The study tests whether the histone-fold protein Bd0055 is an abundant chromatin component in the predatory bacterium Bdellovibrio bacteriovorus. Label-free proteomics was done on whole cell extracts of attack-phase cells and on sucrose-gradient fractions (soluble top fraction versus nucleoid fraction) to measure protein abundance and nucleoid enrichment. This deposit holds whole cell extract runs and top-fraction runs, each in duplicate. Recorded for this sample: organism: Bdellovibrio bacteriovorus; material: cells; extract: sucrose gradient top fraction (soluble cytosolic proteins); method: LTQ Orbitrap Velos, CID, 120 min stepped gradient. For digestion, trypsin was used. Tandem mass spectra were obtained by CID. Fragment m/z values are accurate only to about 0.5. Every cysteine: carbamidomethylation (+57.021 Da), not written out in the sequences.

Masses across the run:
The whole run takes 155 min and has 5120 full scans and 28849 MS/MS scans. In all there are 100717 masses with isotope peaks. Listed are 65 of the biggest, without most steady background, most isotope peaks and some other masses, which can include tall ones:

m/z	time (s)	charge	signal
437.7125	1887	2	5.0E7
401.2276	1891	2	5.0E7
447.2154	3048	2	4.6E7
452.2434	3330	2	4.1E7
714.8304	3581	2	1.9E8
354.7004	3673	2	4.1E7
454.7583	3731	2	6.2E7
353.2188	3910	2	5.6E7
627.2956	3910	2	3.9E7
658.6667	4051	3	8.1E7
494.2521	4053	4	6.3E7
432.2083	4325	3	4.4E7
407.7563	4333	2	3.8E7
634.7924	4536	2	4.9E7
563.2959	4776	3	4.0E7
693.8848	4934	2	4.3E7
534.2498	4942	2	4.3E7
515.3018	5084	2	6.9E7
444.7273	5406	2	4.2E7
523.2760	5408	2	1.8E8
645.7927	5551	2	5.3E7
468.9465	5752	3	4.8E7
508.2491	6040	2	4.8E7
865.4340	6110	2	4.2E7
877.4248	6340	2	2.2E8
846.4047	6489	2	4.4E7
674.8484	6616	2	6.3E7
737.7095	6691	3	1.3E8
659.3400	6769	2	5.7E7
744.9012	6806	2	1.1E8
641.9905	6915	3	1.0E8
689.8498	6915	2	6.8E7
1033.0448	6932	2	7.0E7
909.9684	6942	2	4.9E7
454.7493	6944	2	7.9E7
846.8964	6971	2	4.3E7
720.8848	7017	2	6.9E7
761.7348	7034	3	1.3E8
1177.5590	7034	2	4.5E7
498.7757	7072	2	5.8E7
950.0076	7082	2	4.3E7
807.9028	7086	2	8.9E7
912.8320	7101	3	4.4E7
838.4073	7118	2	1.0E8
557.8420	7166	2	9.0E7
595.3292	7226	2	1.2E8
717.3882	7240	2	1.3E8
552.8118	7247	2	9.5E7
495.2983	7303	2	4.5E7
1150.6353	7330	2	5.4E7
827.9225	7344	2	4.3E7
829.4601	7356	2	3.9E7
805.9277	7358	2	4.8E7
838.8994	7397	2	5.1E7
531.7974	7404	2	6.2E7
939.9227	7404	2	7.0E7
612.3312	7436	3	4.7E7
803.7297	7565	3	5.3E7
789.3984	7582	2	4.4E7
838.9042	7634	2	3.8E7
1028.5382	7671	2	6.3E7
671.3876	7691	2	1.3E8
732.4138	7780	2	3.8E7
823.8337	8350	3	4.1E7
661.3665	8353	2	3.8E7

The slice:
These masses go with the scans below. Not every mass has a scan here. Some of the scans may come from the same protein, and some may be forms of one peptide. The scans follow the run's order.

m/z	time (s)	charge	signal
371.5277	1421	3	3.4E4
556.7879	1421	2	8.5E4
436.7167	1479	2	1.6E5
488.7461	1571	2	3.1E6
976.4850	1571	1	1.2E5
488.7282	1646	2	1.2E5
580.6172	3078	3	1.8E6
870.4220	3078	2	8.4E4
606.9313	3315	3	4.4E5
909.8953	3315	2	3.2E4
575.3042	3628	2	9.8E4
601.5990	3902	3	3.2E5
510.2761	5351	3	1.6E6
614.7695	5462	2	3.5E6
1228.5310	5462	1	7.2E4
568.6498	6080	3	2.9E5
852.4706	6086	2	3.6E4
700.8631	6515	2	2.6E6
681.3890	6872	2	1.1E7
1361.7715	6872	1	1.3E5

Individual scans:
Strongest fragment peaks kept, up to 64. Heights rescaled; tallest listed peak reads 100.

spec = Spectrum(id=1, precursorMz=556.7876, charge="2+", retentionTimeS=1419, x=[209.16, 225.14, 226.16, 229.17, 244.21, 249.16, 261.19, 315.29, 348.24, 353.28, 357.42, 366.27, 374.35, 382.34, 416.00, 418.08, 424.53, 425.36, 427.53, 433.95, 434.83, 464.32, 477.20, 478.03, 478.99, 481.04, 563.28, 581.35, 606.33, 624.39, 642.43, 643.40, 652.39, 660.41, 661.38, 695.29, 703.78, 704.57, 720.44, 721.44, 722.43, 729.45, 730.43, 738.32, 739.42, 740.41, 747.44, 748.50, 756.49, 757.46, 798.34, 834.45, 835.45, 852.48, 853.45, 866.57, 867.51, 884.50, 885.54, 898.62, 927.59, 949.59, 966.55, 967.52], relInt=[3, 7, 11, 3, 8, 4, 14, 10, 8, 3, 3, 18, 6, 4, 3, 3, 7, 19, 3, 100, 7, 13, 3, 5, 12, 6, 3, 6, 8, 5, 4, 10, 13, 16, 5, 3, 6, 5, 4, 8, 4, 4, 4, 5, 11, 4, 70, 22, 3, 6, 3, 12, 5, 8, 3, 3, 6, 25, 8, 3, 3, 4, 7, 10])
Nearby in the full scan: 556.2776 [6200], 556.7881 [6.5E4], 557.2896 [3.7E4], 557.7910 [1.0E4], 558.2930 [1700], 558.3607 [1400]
Proposed peptide: VEHSQASINK (99%)
From: Uncharacterized FAD-dependent dehydrogenase (Bd1860, Q6MLZ3)
Peak labels: 261.19 is y2 +NK; 660.41 is y6; 747.44 is y7 +S; 884.50 is y8 +H; 229.17 is b2 +VE; 366.27 is b3 +H; 581.35 is b5 +SQ; 652.39 is b6 +A; 739.42 is b7 +S; 852.48 is b8 +I; 966.55 is b9 +N; 244.21 is y2-NH3; 642.43 is y6-H2O; 643.40 is y6-NH3; 729.45 is y7-H2O; 866.57 is y8-H2O; 867.51 is y8-NH3; 433.95 is y8-H2O++; 348.24 is b3-H2O; 563.28 is b5-H2O; 721.44 is b7-H2O; 834.45 is b8-H2O; 425.36 is a4; 624.39 is a6; 661.38 is y6 13C; 740.41 is b7 13C; 748.50 is y7 13C; 853.45 is b8 13C; 885.54 is y8 13C

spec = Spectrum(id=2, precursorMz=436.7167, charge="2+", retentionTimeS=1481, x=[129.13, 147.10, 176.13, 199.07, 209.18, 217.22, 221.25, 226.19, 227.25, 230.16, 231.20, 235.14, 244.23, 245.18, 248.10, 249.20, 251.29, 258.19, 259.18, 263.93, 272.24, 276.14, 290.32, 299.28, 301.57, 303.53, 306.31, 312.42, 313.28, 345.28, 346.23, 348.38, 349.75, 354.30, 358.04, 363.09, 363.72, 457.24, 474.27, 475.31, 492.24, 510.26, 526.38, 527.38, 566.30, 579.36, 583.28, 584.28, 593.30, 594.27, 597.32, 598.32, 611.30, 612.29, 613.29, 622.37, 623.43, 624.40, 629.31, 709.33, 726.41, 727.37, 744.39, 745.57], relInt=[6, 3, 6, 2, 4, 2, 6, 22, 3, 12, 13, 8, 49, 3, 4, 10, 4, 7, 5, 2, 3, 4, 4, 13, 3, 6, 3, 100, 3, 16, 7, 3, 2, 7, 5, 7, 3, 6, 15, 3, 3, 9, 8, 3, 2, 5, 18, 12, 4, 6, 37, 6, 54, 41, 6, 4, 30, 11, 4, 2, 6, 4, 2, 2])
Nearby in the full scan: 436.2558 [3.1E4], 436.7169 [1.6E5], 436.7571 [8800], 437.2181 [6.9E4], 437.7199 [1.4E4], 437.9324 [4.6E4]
Proposed peptide: QFSEHPK (90%)
From: Uncharacterized FAD-dependent dehydrogenase (Bd1860, Q6MLZ3)
Peak labels: 147.10 is y1 +K; 244.23 is y2 +P; 510.26 is y4 +EH; 597.32 is y5 +S; 299.28 is y5++; 744.39 is y6 +F; 276.14 is b2 +QF; 629.31 is b5 +SEH; 129.13 is y1-H2O; 226.19 is y2-H2O; 579.36 is y5-H2O; 258.19 is b2-H2O; 345.28 is b3-H2O; 474.27 is b4-H2O; 611.30 is b5-H2O; 709.33 is b6-NH3; 248.10 is a2; 598.32 is y5 13C

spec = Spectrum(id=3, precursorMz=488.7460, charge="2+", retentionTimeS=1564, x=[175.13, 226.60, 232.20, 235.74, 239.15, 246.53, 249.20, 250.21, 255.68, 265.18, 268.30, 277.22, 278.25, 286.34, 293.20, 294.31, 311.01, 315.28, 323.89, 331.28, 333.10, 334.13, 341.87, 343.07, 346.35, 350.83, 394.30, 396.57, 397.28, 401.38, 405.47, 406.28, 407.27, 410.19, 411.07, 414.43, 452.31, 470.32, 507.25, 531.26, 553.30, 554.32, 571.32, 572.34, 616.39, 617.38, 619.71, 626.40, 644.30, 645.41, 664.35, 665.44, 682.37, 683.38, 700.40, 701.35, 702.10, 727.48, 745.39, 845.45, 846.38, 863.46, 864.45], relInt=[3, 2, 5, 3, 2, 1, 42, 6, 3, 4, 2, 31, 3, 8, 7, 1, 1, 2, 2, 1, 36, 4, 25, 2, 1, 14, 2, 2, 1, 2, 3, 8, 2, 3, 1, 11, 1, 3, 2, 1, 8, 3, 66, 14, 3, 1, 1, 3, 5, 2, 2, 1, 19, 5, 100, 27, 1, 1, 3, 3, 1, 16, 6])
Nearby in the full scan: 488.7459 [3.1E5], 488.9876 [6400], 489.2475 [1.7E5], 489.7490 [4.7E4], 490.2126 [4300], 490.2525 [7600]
Proposed peptide: IYETHTGR (99%)
From: ATP-dependent Clp protease proteolytic subunit (clpP, Q6MH11)
Peak labels: 175.13 is y1 +R; 232.20 is y2 +G; 333.10 is y3 +T; 470.32 is y4 +H; 235.74 is y4++; 571.32 is y5 +T; 286.34 is y5++; 700.40 is y6 +E; 350.83 is y6++; 863.46 is y7 +Y; 277.22 is b2 +IY; 406.28 is b3 +E; 507.25 is b4 +T; 644.30 is b5 +H; 745.39 is b6 +T; 553.30 is y5-H2O; 682.37 is y6-H2O; 341.87 is y6-H2O++; 845.45 is y7-H2O; 626.40 is b5-H2O; 249.20 is a2; 616.39 is a5; 407.27 is b3 13C; 572.34 is y5 13C; 645.41 is b5 13C; 701.35 is y6 13C; 864.45 is y7 13C

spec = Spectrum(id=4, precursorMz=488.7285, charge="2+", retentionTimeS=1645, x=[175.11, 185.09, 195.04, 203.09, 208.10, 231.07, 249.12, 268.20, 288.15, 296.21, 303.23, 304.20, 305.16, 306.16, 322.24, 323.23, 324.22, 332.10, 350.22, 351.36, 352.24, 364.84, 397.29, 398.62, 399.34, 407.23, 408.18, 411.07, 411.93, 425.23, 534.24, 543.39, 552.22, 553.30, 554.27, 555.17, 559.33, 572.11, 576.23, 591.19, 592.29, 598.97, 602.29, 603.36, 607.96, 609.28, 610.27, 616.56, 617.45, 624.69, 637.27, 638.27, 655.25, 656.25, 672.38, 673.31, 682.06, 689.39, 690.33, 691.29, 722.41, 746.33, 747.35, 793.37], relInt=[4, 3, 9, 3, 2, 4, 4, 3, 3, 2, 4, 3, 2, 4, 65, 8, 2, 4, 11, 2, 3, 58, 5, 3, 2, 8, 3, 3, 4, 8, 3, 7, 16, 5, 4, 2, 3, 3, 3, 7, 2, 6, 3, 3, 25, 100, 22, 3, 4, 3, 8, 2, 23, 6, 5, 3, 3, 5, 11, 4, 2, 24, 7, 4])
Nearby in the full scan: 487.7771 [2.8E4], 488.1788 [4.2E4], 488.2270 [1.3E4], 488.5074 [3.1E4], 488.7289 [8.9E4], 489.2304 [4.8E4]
Proposed peptide: TEHGTEFR (99%)
From: Uncharacterized FAD-dependent dehydrogenase (Bd1860, Q6MLZ3)
Peak labels: 175.11 is y1 +R; 322.24 is y2 +F; 552.22 is y4 +TE; 609.28 is y5 +G; 746.33 is y6 +H; 231.07 is b2 +TE; 425.23 is b4 +HG; 655.25 is b6 +TE; 534.24 is y4-H2O; 364.84 is y6-H2O++; 350.22 is b3-H2O; 407.23 is b4-H2O; 637.27 is b6-H2O; 203.09 is a2; 351.36 is b3-H2O 13C; 408.18 is b4-H2O 13C; 553.30 is y4 13C; 610.27 is y5 13C; 638.27 is b6-H2O 13C; 656.25 is b6 13C; 747.35 is y6 13C

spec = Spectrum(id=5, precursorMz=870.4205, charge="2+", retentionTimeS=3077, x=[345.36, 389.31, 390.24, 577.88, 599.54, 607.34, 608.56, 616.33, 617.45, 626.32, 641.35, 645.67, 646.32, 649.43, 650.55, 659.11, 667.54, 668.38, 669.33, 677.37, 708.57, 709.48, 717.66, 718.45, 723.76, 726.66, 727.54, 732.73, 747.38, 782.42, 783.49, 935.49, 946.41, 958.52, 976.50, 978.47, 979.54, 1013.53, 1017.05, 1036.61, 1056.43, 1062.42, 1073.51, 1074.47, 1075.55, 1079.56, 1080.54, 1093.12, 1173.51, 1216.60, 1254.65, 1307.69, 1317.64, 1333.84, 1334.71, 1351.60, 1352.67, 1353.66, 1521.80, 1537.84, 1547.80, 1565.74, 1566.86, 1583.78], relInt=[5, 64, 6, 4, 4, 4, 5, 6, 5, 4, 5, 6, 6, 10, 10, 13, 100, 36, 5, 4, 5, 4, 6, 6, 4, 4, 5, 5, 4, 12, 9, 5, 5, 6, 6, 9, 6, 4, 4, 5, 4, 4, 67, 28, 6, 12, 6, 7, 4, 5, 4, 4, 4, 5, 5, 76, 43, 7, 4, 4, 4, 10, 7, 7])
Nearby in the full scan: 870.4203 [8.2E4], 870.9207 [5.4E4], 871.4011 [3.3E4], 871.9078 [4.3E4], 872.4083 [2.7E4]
Proposed peptide: IYETHTGRDYDTLR (99%)
From: ATP-dependent Clp protease proteolytic subunit (clpP, Q6MH11)
Peak labels: 389.31 is y3 +TLR; 782.42 is y6 +DYD; 958.52 is b8; 1073.51 is b9 +D; 1351.60 is b11 +YD; 1565.74 is b13 +TL; 649.43 is y5-H2O; 978.47 is y8-NH3; 1079.56 is y9-NH3; 1216.60 is y10-NH3; 1317.64 is y11-NH3; 659.11 is y11-H2O++; 626.32 is b5-H2O; 1056.43 is b9-NH3; 1547.80 is b13-H2O; 616.33 is a5; 1537.84 is a13; 667.54 is y5 or b11-H2O++; 390.24 is y3 13C; 979.54 is y8-NH3 13C; 1074.47 is b9 13C; 1080.54 is y9-NH3 13C; 1352.67 is b11 13C; 1566.86 is b13 13C

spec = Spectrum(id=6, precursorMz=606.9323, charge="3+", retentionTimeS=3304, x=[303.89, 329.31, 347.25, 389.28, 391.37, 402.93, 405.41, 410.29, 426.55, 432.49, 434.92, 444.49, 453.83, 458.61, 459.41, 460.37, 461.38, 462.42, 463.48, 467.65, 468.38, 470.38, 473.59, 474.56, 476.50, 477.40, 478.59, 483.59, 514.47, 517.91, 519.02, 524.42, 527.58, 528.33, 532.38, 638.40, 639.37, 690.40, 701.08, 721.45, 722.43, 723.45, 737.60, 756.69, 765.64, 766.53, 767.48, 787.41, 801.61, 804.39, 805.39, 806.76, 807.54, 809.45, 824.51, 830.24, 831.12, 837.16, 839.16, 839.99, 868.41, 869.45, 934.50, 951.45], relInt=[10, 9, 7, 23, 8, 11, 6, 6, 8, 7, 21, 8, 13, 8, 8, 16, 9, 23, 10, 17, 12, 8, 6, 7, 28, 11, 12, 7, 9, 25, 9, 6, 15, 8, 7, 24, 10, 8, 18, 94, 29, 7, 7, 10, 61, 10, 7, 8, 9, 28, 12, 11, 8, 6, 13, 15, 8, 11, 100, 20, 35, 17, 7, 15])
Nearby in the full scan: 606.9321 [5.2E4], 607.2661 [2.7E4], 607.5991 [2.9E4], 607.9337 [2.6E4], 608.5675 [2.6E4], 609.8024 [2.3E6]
Proposed peptide: AAM[Oxidation]ERDNFM[Oxidation]DPYQAK (99%)
From: ATP-dependent Clp protease proteolytic subunit (clpP, Q6MH11)
Peak labels: 303.89 is y5++; 721.45 is y6 +D; 868.41 is y7 +M[Oxidation]; 434.92 is y7++; 701.08 is y11++; 765.64 is y12++ +E; 839.16 is y13++ +M[Oxidation]; 690.40 is b6; 804.39 is b7 +N; 402.93 is b7++; 951.45 is b8 +F; 476.50 is b8++; 737.60 is b12++; 801.61 is b13++ +Q; 837.16 is b14++ +A; 934.50 is b8-NH3; 722.43 is y6 13C; 805.39 is b7 13C; 869.45 is y7 13C

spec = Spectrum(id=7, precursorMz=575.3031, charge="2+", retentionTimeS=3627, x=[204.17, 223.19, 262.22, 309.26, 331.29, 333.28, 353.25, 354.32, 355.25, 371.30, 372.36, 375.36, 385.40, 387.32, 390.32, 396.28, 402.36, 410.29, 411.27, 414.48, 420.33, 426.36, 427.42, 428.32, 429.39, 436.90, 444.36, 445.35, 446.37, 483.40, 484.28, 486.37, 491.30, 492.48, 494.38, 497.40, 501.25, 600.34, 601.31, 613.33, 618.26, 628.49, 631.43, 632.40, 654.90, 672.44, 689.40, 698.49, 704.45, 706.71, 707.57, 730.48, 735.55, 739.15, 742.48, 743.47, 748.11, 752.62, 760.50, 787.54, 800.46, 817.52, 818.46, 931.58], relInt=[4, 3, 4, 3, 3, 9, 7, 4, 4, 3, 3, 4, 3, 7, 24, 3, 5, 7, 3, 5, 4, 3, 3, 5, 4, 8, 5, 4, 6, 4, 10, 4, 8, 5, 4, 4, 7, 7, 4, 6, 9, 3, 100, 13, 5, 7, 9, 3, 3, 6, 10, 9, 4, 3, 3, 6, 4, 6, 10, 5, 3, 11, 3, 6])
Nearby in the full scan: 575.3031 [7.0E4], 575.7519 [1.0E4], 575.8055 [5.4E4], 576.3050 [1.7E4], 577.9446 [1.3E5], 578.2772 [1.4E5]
Proposed peptide: AFNSVVAAGGTR (99%)
From: Uncharacterized FAD-dependent dehydrogenase (Bd1860, Q6MLZ3)
Peak labels: 390.32 is y4; 631.43 is y7 +VAA; 730.48 is y8 +V; 931.58 is y10 +NS; 420.33 is b4; 618.26 is b6 +VV; 689.40 is b7 +A; 760.50 is b8 +A; 501.25 is b5-H2O; 600.34 is b6-H2O; 672.44 is b7-NH3; 742.48 is b8-H2O; 743.47 is b8-NH3; 491.30 is a5; 333.28 is y3 or b3; 817.52 is y9 or b9; 632.40 is y7 13C

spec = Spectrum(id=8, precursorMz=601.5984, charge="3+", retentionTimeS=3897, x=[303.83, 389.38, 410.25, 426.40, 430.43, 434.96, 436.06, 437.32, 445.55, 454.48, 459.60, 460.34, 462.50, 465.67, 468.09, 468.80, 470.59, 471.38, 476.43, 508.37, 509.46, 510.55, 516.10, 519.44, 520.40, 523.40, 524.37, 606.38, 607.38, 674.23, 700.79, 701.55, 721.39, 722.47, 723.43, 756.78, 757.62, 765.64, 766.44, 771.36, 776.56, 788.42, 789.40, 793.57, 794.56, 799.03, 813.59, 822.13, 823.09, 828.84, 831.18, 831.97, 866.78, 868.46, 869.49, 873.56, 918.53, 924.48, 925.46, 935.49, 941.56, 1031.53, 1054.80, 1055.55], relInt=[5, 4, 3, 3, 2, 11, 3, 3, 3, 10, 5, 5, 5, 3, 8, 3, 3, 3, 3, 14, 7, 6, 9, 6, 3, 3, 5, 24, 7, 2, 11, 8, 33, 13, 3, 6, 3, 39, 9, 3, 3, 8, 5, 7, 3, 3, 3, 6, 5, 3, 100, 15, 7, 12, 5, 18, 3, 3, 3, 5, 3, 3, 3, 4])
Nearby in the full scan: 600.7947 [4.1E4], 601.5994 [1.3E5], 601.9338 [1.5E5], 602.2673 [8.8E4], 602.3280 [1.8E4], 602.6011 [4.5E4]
Relative to scan 6, the neutral mass is about 16.00 Da lighter. Shared peaks include that scan's y6, y7, y7++, y11++ and y12++. Shifted by that mass, divided by the ion's charge: that scan's b7 to 788.42, b8 to 935.49, y13++ to 831.18.
Proposed peptide: AAMERDNFM[Oxidation]DPYQAK (99%)
From: ATP-dependent Clp protease proteolytic subunit (clpP, Q6MH11)
Peak labels: 606.38 is y5; 721.39 is y6 +D; 868.46 is y7 +M[Oxidation]; 434.96 is y7++; 508.37 is y8++ +F; 700.79 is y11++ +RDN; 765.64 is y12++ +E; 831.18 is y13++ +M; 788.42 is b7; 935.49 is b8 +F; 607.38 is y5 13C; 722.47 is y6 13C; 789.40 is b7 13C; 869.49 is y7 13C

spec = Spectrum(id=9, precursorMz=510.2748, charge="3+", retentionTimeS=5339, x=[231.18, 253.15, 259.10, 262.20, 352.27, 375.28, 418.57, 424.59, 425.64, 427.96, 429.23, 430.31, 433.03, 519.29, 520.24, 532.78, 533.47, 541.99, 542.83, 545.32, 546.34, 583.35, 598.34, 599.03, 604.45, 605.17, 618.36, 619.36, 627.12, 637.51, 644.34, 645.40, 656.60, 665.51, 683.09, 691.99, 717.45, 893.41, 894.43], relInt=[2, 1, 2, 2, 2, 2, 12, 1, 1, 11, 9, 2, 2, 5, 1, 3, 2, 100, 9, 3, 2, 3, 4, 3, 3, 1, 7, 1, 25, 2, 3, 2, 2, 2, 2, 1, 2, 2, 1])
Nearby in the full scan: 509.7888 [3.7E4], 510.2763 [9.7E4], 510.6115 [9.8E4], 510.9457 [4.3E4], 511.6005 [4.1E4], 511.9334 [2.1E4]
Proposed peptide: EFGLLDHVVESRK (70%) / EFGLIDHVVESRK (30%)
From: ATP-dependent Clp protease proteolytic subunit (clpP, Q6MH11)
Peak labels under the best match: 519.29 is y4; 618.36 is y5 +V; 427.96 is y7++ +HV; 541.99 is y9++ +LD; 598.34 is y10++ +L; 627.12 is y11++ +G; 418.57 is y11+++; 532.78 is y9-H2O++; 429.23 is b4-H2O; 893.41 is b8-H2O; 430.31 is b4-H2O 13C; 520.24 is y4 13C; 619.36 is y5 13C; 894.43 is b8-H2O 13C

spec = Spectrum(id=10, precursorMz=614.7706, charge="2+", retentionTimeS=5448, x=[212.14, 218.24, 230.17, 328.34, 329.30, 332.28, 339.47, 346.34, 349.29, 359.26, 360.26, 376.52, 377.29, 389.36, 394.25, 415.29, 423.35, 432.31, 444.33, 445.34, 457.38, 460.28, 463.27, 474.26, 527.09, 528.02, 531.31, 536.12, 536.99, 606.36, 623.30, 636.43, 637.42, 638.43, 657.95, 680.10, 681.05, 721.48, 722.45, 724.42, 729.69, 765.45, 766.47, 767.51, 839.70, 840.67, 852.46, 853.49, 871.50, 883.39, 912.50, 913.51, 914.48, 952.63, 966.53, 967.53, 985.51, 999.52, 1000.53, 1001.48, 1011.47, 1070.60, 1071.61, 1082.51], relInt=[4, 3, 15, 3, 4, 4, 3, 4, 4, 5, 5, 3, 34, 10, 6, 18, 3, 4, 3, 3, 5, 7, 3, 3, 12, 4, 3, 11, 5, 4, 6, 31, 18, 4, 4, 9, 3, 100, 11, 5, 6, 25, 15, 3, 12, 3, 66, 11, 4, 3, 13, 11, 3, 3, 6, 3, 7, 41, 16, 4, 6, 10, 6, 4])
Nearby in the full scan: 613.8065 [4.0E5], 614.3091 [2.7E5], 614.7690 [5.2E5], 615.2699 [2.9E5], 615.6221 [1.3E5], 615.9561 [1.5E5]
Proposed peptide: DNFMDPYQAK (99%)
From: ATP-dependent Clp protease proteolytic subunit (clpP, Q6MH11)
Peak labels: 218.24 is y2 +AK; 346.34 is y3 +Q; 721.48 is y6 +DPY; 852.46 is y7 +M; 999.52 is y8 +F; 230.17 is b2 +DN; 377.29 is b3 +F; 623.30 is b5 +MD; 883.39 is b7 +PY; 1011.47 is b8 +Q; 1082.51 is b9 +A; 328.34 is y3-H2O; 329.30 is y3-NH3; 212.14 is b2-H2O; 359.26 is b3-H2O; 360.26 is b3-NH3; 349.29 is a3; 722.45 is y6 13C; 853.49 is y7 13C; 1000.53 is y8 13C

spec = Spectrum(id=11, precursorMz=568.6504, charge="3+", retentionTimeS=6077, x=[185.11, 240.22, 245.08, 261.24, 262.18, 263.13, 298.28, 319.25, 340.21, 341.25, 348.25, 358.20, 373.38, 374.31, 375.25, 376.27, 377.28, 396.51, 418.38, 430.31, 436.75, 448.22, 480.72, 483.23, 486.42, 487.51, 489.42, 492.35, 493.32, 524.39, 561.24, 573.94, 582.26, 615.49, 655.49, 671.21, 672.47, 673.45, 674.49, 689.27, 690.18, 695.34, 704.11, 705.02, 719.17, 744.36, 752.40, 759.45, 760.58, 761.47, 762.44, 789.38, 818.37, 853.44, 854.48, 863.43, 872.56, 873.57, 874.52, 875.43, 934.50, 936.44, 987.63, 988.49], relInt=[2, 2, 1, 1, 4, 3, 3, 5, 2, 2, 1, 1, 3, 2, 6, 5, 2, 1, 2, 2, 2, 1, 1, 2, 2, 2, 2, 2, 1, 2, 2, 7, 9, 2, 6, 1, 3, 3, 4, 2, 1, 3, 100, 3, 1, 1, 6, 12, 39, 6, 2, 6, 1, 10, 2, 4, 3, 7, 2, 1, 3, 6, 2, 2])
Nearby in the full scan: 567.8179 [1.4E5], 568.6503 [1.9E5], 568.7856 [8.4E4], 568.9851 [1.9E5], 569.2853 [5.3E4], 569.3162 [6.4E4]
Proposed peptide: ALIPYVIEQTSKGER (99%)
From: ATP-dependent Clp protease proteolytic subunit (clpP, Q6MH11)
Peak labels: 934.50 is y8; 524.39 is y9++ +I; 573.94 is y10++ +V; 655.49 is y11++ +Y; 704.11 is y12++ +P; 760.58 is y13++ +I; 298.28 is b3 +ALI; 672.47 is b12++

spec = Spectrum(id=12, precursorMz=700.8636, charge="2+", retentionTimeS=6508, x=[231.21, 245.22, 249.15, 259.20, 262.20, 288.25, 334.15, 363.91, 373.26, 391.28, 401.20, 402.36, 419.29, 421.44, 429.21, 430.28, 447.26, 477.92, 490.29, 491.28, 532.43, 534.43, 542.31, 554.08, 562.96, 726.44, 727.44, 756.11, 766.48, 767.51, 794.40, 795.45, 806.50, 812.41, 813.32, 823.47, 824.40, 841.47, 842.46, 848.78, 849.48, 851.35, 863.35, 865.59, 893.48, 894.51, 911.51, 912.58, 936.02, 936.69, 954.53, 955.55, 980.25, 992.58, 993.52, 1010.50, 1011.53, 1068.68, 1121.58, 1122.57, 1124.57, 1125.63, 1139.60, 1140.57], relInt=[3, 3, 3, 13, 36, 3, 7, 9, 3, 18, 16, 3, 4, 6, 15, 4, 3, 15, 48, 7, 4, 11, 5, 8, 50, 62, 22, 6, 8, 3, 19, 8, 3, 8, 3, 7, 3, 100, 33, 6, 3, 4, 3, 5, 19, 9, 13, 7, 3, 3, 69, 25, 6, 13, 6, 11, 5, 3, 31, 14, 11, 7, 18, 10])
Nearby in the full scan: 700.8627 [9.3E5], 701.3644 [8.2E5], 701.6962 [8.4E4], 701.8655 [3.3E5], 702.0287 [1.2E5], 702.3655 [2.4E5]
Proposed peptide: EFGLLDHVVESR (70%) / EFGLIDHVVESR (30%)
From: ATP-dependent Clp protease proteolytic subunit (clpP, Q6MH11)
Peak labels under the best match: 262.20 is y2 +SR; 391.28 is y3 +E; 490.29 is y4 +V; 726.44 is y6 +HV; 363.91 is y6++; 841.47 is y7 +D; 421.44 is y7++; 954.53 is y8 +L; 477.92 is y8++; 534.43 is y9++ +L; 1124.57 is y10 +G; 562.96 is y10++; 334.15 is b3 +EFG; 447.26 is b4 +L; 812.41 is b7 +LDH; 911.51 is b8 +V; 1010.50 is b9 +V; 1139.60 is b10 +E; 245.22 is y2-NH3; 373.26 is y3-H2O; 823.47 is y7-H2O; 259.20 is b2-H2O; 429.21 is b4-H2O; 542.31 is b5-H2O; 794.40 is b7-H2O; 893.48 is b8-H2O; 992.58 is b9-H2O; 1121.58 is b10-H2O; 249.15 is a2; 419.29 is a4; 532.43 is a5; 491.28 is y4 13C; 727.44 is y6 13C; 795.45 is b7-H2O 13C; 813.32 is b7 13C; 842.46 is y7 13C; 894.51 is b8-H2O 13C; 912.58 is b8 13C; 955.55 is y8 13C; 993.52 is b9-H2O 13C; 1011.53 is b9 13C; 1122.57 is b10-H2O 13C; 1125.63 is y10 13C; 1140.57 is b10 13C

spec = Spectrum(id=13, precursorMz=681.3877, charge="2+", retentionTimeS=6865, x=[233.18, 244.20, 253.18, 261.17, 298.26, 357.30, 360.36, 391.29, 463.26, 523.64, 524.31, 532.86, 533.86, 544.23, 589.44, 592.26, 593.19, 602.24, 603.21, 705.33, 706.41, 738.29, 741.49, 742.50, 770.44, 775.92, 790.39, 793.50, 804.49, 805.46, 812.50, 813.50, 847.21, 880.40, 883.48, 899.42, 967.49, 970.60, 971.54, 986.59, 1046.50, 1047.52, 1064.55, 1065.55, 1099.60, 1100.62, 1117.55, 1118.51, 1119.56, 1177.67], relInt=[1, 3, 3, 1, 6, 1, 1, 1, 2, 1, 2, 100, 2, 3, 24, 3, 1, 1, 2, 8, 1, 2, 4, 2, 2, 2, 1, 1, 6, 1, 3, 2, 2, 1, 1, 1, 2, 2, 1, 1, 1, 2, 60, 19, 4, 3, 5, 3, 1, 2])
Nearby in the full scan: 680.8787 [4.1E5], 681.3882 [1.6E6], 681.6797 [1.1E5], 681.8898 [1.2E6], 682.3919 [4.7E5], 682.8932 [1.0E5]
Relative to scan 11, the neutral mass is about 342.17 Da lighter. Recurring here: that scan's b3. Shifted by that mass, divided by the ion's charge: that scan's y8 to 592.26 (y5 here), y12++ to 532.86 (y9++ here), y13++ to 589.44 (y10++ here).
Proposed peptide: ALIPYVIEQTSK (99%)
From: ATP-dependent Clp protease proteolytic subunit (clpP, Q6MH11)
Peak labels: 463.26 is y4; 592.26 is y5 +E; 705.33 is y6 +I; 804.49 is y7 +V; 1064.55 is y9 +PY; 532.86 is y9++; 1177.67 is y10 +I; 589.44 is y10++; 298.26 is b3 +ALI; 770.44 is b7; 593.19 is y5 13C; 706.41 is y6 13C; 805.46 is y7 13C; 1065.55 is y9 13C

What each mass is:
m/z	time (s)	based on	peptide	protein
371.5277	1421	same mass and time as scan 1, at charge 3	VEHSQASINK	Uncharacterized FAD-dependent dehydrogenase (Q6MLZ3)
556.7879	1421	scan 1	VEHSQASINK	Uncharacterized FAD-dependent dehydrogenase (Q6MLZ3)
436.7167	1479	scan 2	QFSEHPK	Uncharacterized FAD-dependent dehydrogenase (Q6MLZ3)
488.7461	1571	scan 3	IYETHTGR	clpP
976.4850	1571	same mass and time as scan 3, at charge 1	IYETHTGR	clpP
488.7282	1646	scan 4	TEHGTEFR	Uncharacterized FAD-dependent dehydrogenase (Q6MLZ3)
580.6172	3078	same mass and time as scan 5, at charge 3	IYETHTGRDYDTLR	clpP
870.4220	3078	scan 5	IYETHTGRDYDTLR	clpP
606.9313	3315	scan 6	AAM[Oxidation]ERDNFM[Oxidation]DPYQAK	clpP
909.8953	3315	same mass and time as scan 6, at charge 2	AAM[Oxidation]ERDNFM[Oxidation]DPYQAK	clpP
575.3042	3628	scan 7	AFNSVVAAGGTR	Uncharacterized FAD-dependent dehydrogenase (Q6MLZ3)
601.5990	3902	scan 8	AAMERDNFM[Oxidation]DPYQAK	clpP
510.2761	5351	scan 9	EFGLLDHVVESRK (I or L uncertain)	clpP
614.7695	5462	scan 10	DNFMDPYQAK	clpP
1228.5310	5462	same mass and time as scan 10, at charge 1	DNFMDPYQAK	clpP
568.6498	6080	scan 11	ALIPYVIEQTSKGER	clpP
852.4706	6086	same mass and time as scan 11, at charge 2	ALIPYVIEQTSKGER	clpP
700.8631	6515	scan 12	EFGLLDHVVESR (I or L uncertain)	clpP
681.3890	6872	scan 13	ALIPYVIEQTSK	clpP
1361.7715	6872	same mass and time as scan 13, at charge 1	ALIPYVIEQTSK	clpP

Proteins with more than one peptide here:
- Scans 1, 2, 4 and 7: 4 peptides of Uncharacterized FAD-dependent dehydrogenase (Bd1860, Q6MLZ3). These scans cover residues 223-230, 267-276, 281-287 and 374-385 of its 514 residues.
- Scans 3, 5, 6, 8, 9, 10, 11, 12 and 13: 8 peptides of ATP-dependent Clp protease proteolytic subunit (clpP, Q6MH11). These scans cover residues 13-27 and 167-208 of its 212 residues.